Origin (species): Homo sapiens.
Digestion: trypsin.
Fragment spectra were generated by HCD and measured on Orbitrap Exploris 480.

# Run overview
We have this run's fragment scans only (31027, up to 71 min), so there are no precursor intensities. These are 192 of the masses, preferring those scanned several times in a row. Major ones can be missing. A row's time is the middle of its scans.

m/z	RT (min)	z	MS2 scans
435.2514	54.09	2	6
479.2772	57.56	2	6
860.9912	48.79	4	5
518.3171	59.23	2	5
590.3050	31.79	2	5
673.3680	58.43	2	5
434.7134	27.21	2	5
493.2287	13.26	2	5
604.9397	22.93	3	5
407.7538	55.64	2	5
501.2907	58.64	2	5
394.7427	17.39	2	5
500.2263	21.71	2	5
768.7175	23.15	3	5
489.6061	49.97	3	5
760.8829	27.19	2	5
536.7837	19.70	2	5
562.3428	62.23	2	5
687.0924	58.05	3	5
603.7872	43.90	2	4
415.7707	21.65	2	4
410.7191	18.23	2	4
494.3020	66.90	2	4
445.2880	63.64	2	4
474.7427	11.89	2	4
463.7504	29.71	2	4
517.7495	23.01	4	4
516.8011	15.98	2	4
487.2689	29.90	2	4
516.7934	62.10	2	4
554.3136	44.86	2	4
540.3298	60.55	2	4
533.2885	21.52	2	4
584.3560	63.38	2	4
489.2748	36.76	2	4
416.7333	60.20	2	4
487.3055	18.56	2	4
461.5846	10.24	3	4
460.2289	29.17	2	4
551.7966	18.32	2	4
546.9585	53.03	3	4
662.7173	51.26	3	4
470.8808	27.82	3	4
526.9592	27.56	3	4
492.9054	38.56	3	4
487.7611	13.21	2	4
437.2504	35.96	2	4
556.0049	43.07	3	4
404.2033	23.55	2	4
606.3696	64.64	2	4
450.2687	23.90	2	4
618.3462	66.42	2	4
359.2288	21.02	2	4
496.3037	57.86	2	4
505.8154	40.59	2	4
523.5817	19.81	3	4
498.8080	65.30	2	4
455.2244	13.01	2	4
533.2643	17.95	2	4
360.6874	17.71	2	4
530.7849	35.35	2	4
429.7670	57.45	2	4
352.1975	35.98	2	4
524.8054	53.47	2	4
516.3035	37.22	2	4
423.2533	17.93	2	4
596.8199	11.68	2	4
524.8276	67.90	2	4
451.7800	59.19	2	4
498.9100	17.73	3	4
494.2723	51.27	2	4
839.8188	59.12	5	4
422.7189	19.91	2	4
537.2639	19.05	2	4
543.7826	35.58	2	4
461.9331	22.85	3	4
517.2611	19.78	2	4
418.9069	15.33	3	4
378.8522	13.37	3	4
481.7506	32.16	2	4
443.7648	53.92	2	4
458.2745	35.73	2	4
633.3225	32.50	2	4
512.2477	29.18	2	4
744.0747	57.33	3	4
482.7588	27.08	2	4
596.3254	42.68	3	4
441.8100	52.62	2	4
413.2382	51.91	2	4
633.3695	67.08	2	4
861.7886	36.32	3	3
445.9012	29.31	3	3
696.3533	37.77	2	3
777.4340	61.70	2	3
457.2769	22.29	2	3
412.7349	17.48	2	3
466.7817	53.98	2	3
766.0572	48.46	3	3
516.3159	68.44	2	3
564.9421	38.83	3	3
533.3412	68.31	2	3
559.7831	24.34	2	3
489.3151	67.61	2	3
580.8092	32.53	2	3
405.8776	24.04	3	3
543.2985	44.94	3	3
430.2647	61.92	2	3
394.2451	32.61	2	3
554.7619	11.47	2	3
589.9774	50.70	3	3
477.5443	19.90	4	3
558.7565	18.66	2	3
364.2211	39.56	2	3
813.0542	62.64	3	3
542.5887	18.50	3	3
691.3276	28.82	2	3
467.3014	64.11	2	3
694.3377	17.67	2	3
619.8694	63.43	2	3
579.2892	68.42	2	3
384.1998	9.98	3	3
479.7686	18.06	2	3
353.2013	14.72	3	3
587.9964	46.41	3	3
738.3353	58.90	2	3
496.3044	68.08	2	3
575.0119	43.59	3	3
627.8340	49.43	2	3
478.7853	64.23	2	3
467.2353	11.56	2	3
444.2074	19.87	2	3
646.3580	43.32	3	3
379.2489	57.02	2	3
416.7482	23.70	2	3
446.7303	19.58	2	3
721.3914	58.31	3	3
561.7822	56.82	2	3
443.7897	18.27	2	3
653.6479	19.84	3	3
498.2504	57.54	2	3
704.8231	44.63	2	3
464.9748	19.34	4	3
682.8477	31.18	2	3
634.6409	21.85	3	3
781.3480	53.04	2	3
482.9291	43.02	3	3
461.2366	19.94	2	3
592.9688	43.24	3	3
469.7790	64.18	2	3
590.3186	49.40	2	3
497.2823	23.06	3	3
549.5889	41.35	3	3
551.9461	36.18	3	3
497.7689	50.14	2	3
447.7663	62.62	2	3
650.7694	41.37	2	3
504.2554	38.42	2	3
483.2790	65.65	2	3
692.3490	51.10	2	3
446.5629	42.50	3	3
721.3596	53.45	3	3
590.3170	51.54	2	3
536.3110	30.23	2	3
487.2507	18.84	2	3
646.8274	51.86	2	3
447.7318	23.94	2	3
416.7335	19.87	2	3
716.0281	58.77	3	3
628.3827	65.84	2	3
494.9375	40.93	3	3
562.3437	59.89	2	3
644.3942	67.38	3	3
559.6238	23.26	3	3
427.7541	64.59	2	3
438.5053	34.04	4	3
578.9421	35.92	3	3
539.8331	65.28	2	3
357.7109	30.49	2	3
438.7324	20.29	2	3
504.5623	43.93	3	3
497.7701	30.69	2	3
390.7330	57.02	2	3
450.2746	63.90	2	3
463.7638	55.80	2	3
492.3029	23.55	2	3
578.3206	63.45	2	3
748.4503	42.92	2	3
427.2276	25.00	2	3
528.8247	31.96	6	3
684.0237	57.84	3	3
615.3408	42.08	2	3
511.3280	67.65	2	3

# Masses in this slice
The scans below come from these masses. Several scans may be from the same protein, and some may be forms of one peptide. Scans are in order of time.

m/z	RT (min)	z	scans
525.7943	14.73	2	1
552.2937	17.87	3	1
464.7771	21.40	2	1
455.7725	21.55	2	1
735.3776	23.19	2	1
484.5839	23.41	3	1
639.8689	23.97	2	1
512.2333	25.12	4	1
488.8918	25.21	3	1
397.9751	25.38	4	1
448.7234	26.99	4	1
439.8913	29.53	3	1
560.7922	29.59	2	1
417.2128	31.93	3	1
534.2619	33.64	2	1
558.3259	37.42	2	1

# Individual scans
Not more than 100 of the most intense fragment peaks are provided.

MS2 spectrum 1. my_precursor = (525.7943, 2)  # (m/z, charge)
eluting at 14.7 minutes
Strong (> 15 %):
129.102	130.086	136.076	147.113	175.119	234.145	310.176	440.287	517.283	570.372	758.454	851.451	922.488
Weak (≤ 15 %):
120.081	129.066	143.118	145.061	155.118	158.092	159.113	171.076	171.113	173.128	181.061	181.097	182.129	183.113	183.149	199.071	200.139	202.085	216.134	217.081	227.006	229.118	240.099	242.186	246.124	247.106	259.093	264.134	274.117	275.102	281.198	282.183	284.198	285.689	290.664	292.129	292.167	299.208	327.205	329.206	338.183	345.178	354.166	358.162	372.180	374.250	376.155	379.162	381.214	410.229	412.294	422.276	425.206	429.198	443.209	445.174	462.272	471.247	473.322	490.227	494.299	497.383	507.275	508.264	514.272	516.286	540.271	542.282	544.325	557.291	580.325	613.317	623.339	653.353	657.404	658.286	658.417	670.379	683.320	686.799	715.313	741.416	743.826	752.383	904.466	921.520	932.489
Peptide: KAVEELAYK (firm)
Peaks accounted for: 147.113 [y1], 310.176 [y2], 381.214 [y3], 494.299 [y4], 623.339 [y5], 752.383 [y6], 851.451 [y7], 922.488 [y8], 200.139 [b2], 299.208 [b3], 557.291 [b5], 670.379 [b6], 741.416 [b7], 129.102 [y1-H2O], 130.086 [y1-NH3], 292.167 [y2-H2O], 182.129 [b2-H2O], 183.113 [b2-NH3], 281.198 [b3-H2O], 282.183 [b3-NH3], 540.271 [b5-NH3], 653.353 [b6-NH3], 517.283 [precursor-NH3++], 354.166 [int(EEL-H2O)], 358.162 [int(VEE)], 372.180 [int(EEL)], 429.198 [int(AVEE)], 471.247 [int(VEEL)], 136.076 [imm Y]

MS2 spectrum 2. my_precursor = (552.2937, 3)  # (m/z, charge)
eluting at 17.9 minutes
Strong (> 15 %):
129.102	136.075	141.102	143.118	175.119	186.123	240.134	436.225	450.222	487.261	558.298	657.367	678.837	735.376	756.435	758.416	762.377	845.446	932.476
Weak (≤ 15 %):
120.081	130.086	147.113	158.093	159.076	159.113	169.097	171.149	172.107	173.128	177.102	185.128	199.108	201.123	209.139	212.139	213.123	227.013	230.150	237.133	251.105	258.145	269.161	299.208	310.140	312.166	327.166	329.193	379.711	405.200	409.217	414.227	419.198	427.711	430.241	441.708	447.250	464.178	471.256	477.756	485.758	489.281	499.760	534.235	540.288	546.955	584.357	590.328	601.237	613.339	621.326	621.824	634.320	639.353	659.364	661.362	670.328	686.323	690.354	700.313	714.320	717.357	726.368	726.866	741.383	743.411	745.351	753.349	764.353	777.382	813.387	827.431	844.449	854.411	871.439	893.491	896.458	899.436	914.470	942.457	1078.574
Peptide: K[+57.0215]LDYGQHVVAGTPGR (fair); alternatively [+57.0215]-KLDYGQHVVAGTPGR (speculative)
The fragments leave the site open.
Fragments explained for the leading candidate: 175.119 [y1], 329.193 [y3], 430.241 [y4], 487.261 [y5], 558.298 [y6], 657.367 [y7], 756.435 [y8], 893.491 [y9], 447.250 [y9++], 1078.574 [y11], 621.326 [y12++], 678.837 [y13++], 735.376 [y14++], 299.208 [b2], 634.320 [b5], 762.377 [b6], 899.436 [b7], 450.222 [b7++], 499.760 [b8++], 158.093 [y1-NH3], 312.166 [y3-NH3], 540.288 [y6-H2O], 639.353 [y7-H2O], 670.328 [y13-NH3++], 726.368 [y14-H2O++], 726.866 [y14-NH3++], 141.102 [b2-H2O++], 199.108 [b3-NH3++], 745.351 [b6-NH3], 441.708 [b7-NH3++], 871.439 [a7], 159.076 [int(GT)], 209.139 [int(HV-CO)], 237.133 [int(HV)], 327.166 [int(AGTP)], 464.178 [int(DYGQ)], 136.075 [imm Y], 621.824 [y12++ iso1]

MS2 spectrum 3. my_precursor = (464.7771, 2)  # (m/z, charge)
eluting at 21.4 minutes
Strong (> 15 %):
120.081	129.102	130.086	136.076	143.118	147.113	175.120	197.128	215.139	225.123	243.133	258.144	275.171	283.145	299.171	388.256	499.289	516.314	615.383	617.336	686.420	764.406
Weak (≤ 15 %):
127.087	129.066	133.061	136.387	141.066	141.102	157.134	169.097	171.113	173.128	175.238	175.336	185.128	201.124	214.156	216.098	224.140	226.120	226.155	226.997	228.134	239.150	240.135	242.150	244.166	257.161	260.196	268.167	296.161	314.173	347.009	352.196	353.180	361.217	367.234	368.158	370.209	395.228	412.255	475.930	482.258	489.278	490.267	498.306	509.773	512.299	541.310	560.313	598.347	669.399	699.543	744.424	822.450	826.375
Peptide: ELAVQIQK (firm)
Peaks accounted for: 147.113 [y1], 275.171 [y2], 388.256 [y3], 516.314 [y4], 615.383 [y5], 686.420 [y6], 243.133 [b2], 314.173 [b3], 129.102 [y1-H2O], 130.086 [y1-NH3], 257.161 [y2-H2O], 258.144 [y2-NH3], 498.306 [y4-H2O], 499.289 [y4-NH3], 669.399 [y6-NH3], 225.123 [b2-H2O], 296.161 [b3-H2O], 395.228 [b4-H2O], 215.139 [a2], 299.171 [int(AVQ)], 370.209 [int(QIQ)], 412.255 [int(LAVQ)]

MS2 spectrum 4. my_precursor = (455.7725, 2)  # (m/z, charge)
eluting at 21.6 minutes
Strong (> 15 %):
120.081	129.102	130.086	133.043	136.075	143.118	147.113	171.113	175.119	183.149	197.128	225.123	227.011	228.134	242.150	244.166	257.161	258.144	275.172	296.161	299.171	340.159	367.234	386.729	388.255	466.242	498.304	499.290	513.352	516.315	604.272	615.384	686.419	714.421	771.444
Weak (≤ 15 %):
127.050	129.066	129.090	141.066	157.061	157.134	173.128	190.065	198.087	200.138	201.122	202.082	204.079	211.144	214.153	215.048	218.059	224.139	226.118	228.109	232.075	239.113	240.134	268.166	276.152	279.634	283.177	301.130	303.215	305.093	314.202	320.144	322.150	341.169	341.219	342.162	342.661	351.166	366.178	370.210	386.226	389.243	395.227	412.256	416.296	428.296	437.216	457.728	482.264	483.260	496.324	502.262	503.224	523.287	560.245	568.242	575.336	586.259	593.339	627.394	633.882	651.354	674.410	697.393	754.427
Compared with scan 3, the neutral mass is about 18.01 Da lighter. Shared peaks include scan 3's y1, y2, y3, y4, y5 and y6. Shifted by that mass: scan 3's b2 to 225.123, b3 to 296.161.
Peptide: [-18.0106]-ELAVQIQK (fair)
Peaks accounted for: 147.113 [y1], 275.172 [y2], 388.255 [y3], 516.315 [y4], 615.384 [y5], 686.419 [y6], 225.123 [b2], 296.161 [b3], 395.227 [b4], 523.287 [b5], 129.102 [y1-H2O], 130.086 [y1-NH3], 257.161 [y2-H2O], 258.144 [y2-NH3], 498.304 [y4-H2O], 499.290 [y4-NH3], 197.128 [a2], 268.166 [a3], 367.234 [a4], 299.171 [int(AVQ)], 341.219 [int(VQI)], 370.210 [int(QIQ)], 412.256 [int(LAVQ)]

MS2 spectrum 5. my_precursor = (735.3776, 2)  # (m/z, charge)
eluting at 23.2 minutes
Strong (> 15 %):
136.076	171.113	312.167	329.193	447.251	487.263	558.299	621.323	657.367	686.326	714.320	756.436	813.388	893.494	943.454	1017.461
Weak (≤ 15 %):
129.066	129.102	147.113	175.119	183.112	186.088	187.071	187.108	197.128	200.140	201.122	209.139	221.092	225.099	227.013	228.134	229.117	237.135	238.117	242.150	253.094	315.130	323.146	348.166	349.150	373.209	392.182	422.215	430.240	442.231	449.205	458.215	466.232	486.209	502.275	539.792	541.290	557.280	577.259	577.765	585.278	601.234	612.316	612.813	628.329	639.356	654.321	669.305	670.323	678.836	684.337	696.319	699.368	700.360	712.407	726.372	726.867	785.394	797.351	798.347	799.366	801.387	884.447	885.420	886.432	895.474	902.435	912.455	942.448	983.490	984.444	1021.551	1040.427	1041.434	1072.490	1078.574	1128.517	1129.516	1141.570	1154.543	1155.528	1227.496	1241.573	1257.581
Peptide: LDYGQHVVAGTPGR (firm)
Peaks accounted for: 175.119 [y1], 329.193 [y3], 430.240 [y4], 487.263 [y5], 558.299 [y6], 657.367 [y7], 756.436 [y8], 893.494 [y9], 447.251 [y9++], 1021.551 [y10], 1078.574 [y11], 539.792 [y11++], 621.323 [y12++], 678.836 [y13++], 229.117 [b2], 392.182 [b3], 449.205 [b4], 577.259 [b5], 714.320 [b6], 813.388 [b7], 912.455 [b8], 983.490 [b9], 1141.570 [b11], 312.167 [y3-NH3], 639.356 [y7-H2O], 502.275 [y10-H2O++], 612.316 [y12-H2O++], 612.813 [y12-NH3++], 670.323 [y13-NH3++], 201.122 [a2], 686.326 [a6], 785.394 [a7], 726.372 [precursor-H2O++], 726.867 [precursor-NH3++], 129.066 [int(AG)], 171.113 [int(VA)], 186.088 [int(GQ)], 209.139 [int(HV-CO)], 221.092 [int(YG)], 228.134 [int(VAG)], 237.135 [int(HV)], 323.146 [int(GQH)], 349.150 [int(YGQ)], 422.215 [int(GQHV)], 486.209 [int(YGQH)], 136.076 [imm Y]

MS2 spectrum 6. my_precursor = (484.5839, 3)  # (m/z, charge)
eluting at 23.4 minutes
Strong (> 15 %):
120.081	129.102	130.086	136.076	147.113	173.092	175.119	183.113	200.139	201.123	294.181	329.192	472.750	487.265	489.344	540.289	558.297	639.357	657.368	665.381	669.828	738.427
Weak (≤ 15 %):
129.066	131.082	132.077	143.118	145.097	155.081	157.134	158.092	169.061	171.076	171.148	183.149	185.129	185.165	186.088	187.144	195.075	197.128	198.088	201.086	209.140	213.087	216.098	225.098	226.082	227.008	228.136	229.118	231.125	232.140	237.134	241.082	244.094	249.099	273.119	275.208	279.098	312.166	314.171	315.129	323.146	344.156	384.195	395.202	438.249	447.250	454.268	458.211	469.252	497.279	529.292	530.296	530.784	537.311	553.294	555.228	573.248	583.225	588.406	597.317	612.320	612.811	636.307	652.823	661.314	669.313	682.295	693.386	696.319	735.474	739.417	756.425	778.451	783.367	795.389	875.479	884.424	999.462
Peptide: none found

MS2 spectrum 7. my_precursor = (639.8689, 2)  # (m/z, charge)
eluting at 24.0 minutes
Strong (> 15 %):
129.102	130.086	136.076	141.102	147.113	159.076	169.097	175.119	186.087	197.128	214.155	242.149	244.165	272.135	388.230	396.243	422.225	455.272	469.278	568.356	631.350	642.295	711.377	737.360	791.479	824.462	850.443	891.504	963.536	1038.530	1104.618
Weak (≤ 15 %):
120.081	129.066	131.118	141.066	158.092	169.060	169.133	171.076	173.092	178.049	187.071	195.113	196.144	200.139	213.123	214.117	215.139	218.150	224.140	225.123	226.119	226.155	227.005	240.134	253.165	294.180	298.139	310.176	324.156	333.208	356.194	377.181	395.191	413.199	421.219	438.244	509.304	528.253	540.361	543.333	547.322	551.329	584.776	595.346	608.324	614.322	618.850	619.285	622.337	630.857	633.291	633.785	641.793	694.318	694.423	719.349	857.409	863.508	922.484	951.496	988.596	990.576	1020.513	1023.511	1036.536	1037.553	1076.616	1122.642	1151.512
Peptide: ANIRLPPEVNR (firm)
Peaks accounted for: 175.119 [y1], 388.230 [y3], 614.322 [y5], 711.377 [y6], 356.194 [y6++], 824.462 [y7], 547.322 [y9++], 186.087 [b2], 455.272 [b4], 568.356 [b5], 333.208 [b6++], 891.504 [b8], 990.576 [b9], 1104.618 [b10], 272.135 [y2-NH3], 963.536 [y8-NH3], 1076.616 [y9-NH3], 595.346 [y10-H2O++], 169.060 [b2-NH3], 438.244 [b4-NH3], 551.329 [b5-NH3], 158.092 [a2], 540.361 [a5], 863.508 [a8], 630.857 [precursor-H2O++], 631.350 [precursor-NH3++], 324.156 [int(PPE)]

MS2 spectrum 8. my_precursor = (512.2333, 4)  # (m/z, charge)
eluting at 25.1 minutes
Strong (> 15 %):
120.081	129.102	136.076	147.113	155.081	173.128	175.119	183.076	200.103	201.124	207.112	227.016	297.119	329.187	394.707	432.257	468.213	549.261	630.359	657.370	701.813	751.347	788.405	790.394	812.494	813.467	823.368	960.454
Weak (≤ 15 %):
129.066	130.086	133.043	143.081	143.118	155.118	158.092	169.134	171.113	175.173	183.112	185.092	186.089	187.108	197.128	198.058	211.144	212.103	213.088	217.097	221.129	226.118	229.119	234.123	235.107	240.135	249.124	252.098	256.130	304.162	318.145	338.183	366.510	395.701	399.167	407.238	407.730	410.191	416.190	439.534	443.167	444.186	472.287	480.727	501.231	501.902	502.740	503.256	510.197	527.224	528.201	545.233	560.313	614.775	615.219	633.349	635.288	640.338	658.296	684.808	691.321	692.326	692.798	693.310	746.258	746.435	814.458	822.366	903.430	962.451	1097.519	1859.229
Peptide: [-18.0106]-EANFTVSSMHGDMPQKER (fair)
Peaks accounted for: 175.119 [y1], 304.162 [y2], 432.257 [y3], 560.313 [y4], 657.370 [y5], 329.187 [y5++], 788.405 [y6], 394.707 [y6++], 903.430 [y7], 960.454 [y8], 480.727 [y8++], 1097.519 [y9], 549.261 [y9++], 366.510 [y9+++], 614.775 [y10++], 410.191 [y10+++], 658.296 [y11++], 701.813 [y12++], 468.213 [y12+++], 751.347 [y13++], 501.231 [y13+++], 183.076 [b2], 297.119 [b3], 444.186 [b4], 545.233 [b5], 158.092 [y1-NH3], 640.338 [y5-NH3], 692.798 [y12-H2O++], 693.310 [y12-NH3++], 527.224 [b5-H2O], 528.201 [b5-NH3], 155.081 [a2], 416.190 [a4], 173.128 [int(TV-CO)], 183.112 [int(TV-H2O)], 187.108 [int(VS)], 201.124 [int(TV)], 221.129 [int(FT-CO)], 226.118 [int(PQ)], 249.124 [int(FT)], 443.167 [int(SSMH)], 120.081 [imm F]

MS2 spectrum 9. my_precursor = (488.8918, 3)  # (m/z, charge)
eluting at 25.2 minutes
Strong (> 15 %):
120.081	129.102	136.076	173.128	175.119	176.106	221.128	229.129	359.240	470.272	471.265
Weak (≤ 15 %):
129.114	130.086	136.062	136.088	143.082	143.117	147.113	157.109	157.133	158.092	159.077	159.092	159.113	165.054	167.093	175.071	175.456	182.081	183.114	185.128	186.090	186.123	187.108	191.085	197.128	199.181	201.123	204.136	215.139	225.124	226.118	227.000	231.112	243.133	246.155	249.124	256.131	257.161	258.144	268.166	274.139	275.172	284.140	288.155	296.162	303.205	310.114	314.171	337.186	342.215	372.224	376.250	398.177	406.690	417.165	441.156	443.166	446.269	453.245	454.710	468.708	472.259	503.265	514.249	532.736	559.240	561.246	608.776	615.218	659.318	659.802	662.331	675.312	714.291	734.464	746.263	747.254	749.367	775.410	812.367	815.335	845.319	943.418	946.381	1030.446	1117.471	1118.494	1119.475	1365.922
Peptide: FTVSSMHGDMPQK (firm)
Peaks accounted for: 147.113 [y1], 275.172 [y2], 372.224 [y3], 503.265 [y4], 675.312 [y6], 812.367 [y7], 406.690 [y7++], 943.418 [y8], 1030.446 [y9], 1117.471 [y10], 559.240 [y10++], 608.776 [y11++], 249.124 [b2], 129.102 [y1-H2O], 130.086 [y1-NH3], 257.161 [y2-H2O], 258.144 [y2-NH3], 398.177 [y7-NH3++], 231.112 [b2-H2O], 221.128 [a2], 256.131 [int(VSS-H2O)], 274.139 [int(VSS)], 288.155 [int(TVS)], 310.114 [int(HGD)], 441.156 [int(MHGD)], 120.081 [imm F]

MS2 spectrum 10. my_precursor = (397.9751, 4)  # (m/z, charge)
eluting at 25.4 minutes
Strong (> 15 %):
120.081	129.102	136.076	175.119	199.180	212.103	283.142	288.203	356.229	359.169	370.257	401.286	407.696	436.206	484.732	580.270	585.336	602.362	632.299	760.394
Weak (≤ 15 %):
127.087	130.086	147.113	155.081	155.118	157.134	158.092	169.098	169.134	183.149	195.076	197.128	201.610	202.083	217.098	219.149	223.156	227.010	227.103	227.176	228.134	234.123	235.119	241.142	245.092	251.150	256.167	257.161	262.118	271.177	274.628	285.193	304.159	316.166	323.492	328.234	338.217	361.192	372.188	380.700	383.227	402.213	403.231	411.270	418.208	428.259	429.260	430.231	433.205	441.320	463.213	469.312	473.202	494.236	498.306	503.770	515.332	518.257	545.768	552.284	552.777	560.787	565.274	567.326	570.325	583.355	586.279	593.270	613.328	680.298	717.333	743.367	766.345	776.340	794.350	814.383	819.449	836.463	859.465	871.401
Peptide: KGVAINFVKNDDIR (firm)
Peaks accounted for: 175.119 [y1], 288.203 [y2], 403.231 [y3], 518.257 [y4], 632.299 [y5], 760.394 [y6], 380.700 [y6++], 859.465 [y7], 430.231 [y7++], 503.770 [y8++], 560.787 [y9++], 285.193 [b3], 356.229 [b4], 469.312 [b5], 583.355 [b6], 158.092 [y1-NH3], 271.177 [y2-NH3], 743.367 [y6-NH3], 372.188 [y6-NH3++], 169.098 [b2-NH3], 338.217 [b4-H2O], 328.234 [a4], 441.320 [a5], 228.134 [int(GVA)], 473.202 [int(KNDD)], 120.081 [imm F]
Likely co-fragmented peptide: ILPGPHFEER, 3+, precursor 398.88. Ions: 227.176 [b2], 304.159 [y2], 433.205 [y3], 580.270 [y4], 717.333 [y5], 814.383 [y6], 871.401 [y7]

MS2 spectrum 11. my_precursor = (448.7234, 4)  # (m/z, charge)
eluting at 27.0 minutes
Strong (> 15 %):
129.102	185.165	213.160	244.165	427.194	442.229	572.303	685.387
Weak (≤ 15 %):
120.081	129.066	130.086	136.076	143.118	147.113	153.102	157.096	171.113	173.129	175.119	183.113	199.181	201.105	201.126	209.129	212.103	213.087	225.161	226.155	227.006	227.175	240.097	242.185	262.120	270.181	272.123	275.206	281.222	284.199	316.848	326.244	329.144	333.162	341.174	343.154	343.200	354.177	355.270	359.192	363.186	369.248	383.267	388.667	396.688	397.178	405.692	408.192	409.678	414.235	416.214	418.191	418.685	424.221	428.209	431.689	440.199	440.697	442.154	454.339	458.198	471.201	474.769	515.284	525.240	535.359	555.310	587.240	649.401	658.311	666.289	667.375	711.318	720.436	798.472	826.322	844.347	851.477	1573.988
Peptide: EQEREGDPMANFIKK (good)
Peaks accounted for: 147.113 [y1], 275.206 [y2], 535.359 [y4], 649.401 [y5], 720.436 [y6], 851.477 [y7], 474.769 [y8++], 316.848 [y8+++], 844.347 [b7], 471.201 [b8++], 129.102 [y1-H2O], 130.086 [y1-NH3], 240.097 [b2-H2O], 525.240 [b4-H2O], 826.322 [b7-H2O], 120.081 [imm F]
Likely co-fragmented peptide: VLLGVGDPK, 2+, precursor 449.27. Ions: 213.160 [b2], 244.165 [y2], 326.244 [b3], 359.192 [y3], 416.214 [y4], 515.284 [y5], 572.303 [y6], 685.387 [y7], 798.472 [y8]

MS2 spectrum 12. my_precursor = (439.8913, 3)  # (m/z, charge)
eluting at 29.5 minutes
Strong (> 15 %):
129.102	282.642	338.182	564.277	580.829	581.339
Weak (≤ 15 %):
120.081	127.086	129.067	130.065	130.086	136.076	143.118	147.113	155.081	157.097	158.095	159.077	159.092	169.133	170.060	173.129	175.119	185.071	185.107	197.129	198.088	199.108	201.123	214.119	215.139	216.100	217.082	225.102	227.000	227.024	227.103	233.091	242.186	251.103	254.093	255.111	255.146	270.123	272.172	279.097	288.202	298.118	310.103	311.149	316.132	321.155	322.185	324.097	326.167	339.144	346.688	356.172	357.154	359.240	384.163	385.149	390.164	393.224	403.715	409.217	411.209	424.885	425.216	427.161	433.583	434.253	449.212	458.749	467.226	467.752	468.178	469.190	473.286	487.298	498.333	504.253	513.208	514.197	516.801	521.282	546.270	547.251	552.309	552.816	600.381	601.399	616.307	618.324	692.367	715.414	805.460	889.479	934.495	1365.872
Peptide: NTWE[-18.0106]LKPEYR (fair); alternatively NT[-18.0106]WELKPEYR (speculative)
The fragments leave the site open.
Fragments explained for the leading candidate: 175.119 [y1], 338.182 [y2], 467.226 [y3], 564.277 [y4], 282.642 [y4++], 692.367 [y5], 346.688 [y5++], 805.460 [y6], 458.749 [y7++], 216.100 [b2], 513.208 [b4], 158.095 [y1-NH3], 321.155 [y2-NH3], 449.212 [y3-H2O], 546.270 [y4-H2O], 547.251 [y4-NH3], 198.088 [b2-H2O], 384.163 [b3-H2O], 385.149 [b3-NH3], 390.164 [int(PEY)], 136.076 [imm Y], 159.092 [imm W]

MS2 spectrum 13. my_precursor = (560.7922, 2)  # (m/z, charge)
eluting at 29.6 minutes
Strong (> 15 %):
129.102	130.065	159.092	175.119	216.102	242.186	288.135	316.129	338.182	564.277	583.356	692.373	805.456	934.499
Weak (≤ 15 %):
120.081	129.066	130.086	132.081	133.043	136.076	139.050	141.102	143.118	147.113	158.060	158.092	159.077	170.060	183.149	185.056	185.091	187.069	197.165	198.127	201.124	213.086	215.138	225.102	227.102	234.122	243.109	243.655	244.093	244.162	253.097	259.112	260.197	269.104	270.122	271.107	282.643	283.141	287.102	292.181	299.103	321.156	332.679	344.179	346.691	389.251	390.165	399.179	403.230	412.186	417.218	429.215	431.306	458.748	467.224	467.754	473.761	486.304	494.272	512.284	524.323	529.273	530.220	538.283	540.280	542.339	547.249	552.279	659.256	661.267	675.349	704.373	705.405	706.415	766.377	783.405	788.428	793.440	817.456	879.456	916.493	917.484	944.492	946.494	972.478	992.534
Peptide: WELKPEYR (firm)
Peaks accounted for: 175.119 [y1], 338.182 [y2], 467.224 [y3], 564.277 [y4], 282.643 [y4++], 692.373 [y5], 346.691 [y5++], 805.456 [y6], 403.230 [y6++], 934.499 [y7], 467.754 [y7++], 316.129 [b2], 429.215 [b3], 783.405 [b6], 158.092 [y1-NH3], 321.156 [y2-NH3], 547.249 [y4-NH3], 675.349 [y5-NH3], 788.428 [y6-NH3], 916.493 [y7-H2O], 458.748 [y7-H2O++], 540.280 [b4-NH3], 766.377 [b6-NH3], 288.135 [a2], 552.279 [precursor-NH3++], 227.102 [int(PE)], 242.186 [int(LK)], 390.165 [int(PEY)], 136.076 [imm Y], 159.092 [imm W]

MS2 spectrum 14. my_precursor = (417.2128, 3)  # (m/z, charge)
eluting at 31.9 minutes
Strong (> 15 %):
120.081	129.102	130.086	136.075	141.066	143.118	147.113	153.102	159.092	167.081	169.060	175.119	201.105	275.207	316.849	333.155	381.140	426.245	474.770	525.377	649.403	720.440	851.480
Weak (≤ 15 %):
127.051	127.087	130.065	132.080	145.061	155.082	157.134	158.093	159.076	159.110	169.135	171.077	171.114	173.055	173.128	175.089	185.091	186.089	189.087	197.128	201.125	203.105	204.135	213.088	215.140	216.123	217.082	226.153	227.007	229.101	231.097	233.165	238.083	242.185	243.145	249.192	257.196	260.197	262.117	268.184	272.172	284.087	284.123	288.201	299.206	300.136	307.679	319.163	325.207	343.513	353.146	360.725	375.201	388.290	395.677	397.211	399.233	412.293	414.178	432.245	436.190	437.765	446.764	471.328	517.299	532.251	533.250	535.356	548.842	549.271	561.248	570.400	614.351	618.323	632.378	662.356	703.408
Against scan 11, the neutral mass is about 542.25 Da lighter. The peaks in common include scan 11's y1, y2, y4, y5, y6, y7, y8++ and y8+++.
Peptide: EGDPMANFIKK (firm)
Peaks accounted for: 147.113 [y1], 275.207 [y2], 388.290 [y3], 535.356 [y4], 268.184 [y4++], 649.403 [y5], 325.207 [y5++], 720.440 [y6], 360.725 [y6++], 851.480 [y7], 426.245 [y7++], 474.770 [y8++], 316.849 [y8+++], 129.102 [y1-H2O], 130.086 [y1-NH3], 257.196 [y2-H2O], 632.378 [y5-NH3], 703.408 [y6-NH3], 169.060 [b2-H2O], 284.087 [b3-H2O], 381.140 [b4-H2O], 159.076 [a2], 300.136 [int(PMA)], 333.155 [int(ANF)], 375.201 [int(NFI)], 414.178 [int(PMAN)], 561.248 [int(PMANF)], 120.081 [imm F]

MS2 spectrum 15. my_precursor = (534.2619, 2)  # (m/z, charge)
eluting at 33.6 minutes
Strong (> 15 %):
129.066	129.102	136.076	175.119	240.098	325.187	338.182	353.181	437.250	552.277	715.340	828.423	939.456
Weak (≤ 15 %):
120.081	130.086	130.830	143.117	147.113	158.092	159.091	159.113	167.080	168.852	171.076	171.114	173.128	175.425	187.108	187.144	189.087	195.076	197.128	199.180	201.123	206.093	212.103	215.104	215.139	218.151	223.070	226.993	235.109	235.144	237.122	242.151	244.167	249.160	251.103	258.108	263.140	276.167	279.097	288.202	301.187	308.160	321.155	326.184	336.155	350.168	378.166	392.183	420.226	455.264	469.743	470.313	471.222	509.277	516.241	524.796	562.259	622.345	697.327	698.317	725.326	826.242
Peptide: [-18.0106]-EQIYDVYR (fair)
Peaks accounted for: 175.119 [y1], 338.182 [y2], 437.250 [y3], 552.277 [y4], 715.340 [y5], 828.423 [y6], 240.098 [b2], 353.181 [b3], 516.241 [b4], 158.092 [y1-NH3], 321.155 [y2-NH3], 420.226 [y3-NH3], 697.327 [y5-H2O], 698.317 [y5-NH3], 939.456 [y7-NH3], 469.743 [y7-H2O++], 223.070 [b2-NH3], 336.155 [b3-NH3], 212.103 [a2], 325.187 [a3], 187.108 [int(DV-CO)], 215.104 [int(DV)], 235.144 [int(VY-CO)], 242.151 [int(QI)], 251.103 [int(YD-CO)], 263.140 [int(VY)], 279.097 [int(YD)], 378.166 [int(YDV)], 392.183 [int(IYD)], 136.076 [imm Y]

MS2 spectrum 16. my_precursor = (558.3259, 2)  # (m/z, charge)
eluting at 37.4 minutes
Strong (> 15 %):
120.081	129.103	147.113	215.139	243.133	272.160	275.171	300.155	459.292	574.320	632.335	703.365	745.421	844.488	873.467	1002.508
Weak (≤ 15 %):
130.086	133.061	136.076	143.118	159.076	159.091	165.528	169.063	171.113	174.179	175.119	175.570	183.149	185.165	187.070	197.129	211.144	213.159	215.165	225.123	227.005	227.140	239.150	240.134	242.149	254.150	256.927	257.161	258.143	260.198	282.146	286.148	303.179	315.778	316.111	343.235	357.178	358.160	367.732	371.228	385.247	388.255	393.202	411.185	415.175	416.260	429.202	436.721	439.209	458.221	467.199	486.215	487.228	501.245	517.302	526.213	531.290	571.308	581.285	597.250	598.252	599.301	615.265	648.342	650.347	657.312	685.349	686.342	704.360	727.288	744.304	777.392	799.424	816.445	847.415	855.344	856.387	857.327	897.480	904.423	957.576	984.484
Peptide: TGLVLTDIQR (firm)
Peaks accounted for: 175.119 [y1], 303.179 [y2], 416.260 [y3], 531.290 [y4], 632.335 [y5], 745.421 [y6], 844.488 [y7], 957.576 [y8], 159.076 [b2], 272.160 [b3], 371.228 [b4], 286.148 [y2-NH3], 254.150 [b3-H2O], 343.235 [a4], 357.178 [int(DIQ)], 458.221 [int(TDIQ)]
Likely co-fragmented peptide: LEGLEDALQK, 2+, precursor 558.30. Ions: 147.113 [y1], 243.133 [b2], 275.171 [y2], 300.155 [b3], 388.255 [y3], 459.292 [y4], 574.320 [y5], 657.312 [b6], 703.365 [y6], 816.445 [y7], 873.467 [y8], 1002.508 [y9]

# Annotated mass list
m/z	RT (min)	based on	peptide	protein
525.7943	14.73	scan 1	KAVEELAYK	BUD13
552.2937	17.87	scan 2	K[+57.0215]LDYGQHVVAGTPGR (site uncertain)	EIF4A3
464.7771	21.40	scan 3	ELAVQIQK	EIF4A3
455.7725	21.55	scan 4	[-18.0106]-ELAVQIQK (uncertain)	EIF4A3, if the peptide is right
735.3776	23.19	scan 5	LDYGQHVVAGTPGR	EIF4A3
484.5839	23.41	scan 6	no label	-
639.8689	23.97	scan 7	ANIRLPPEVNR	SF3B6
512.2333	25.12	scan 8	[-18.0106]-EANFTVSSMHGDMPQKER (uncertain)	EIF4A3, if the peptide is right
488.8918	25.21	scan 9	FTVSSMHGDMPQK	EIF4A3
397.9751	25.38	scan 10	KGVAINFVKNDDIR	EIF4A3
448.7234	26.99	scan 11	EQEREGDPMANFIKK	BUD13
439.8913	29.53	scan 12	NTWE[-18.0106]LKPEYR (site uncertain)	GTF2F2
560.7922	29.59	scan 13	WELKPEYR	GTF2F2
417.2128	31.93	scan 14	EGDPMANFIKK	BUD13
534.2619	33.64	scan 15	[-18.0106]-EQIYDVYR (uncertain)	EIF4A3, if the peptide is right
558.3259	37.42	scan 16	TGLVLTDIQR	BUD13

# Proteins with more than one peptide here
- Scans 1, 11, 14 and 16: 4 peptides of BUD13 homolog (BUD13, Q9BRD0). These scans cover residues 428-437, 537-551 and 605-613 of its 619 residues.
- Scans 2, 3, 5, 9 and 10: 5 peptides of Eukaryotic initiation factor 4A-III (EIF4A3, P38919). These scans cover residues 117-124, 152-166, 302-314 and 374-387 of its 411 residues. Scans 4, 8 and 15 may belong here too.
- Scans 12 and 13: 2 peptides of General transcription factor IIF subunit 2 (GTF2F2, P13984). These scans cover residues 231-240 of its 249 residues.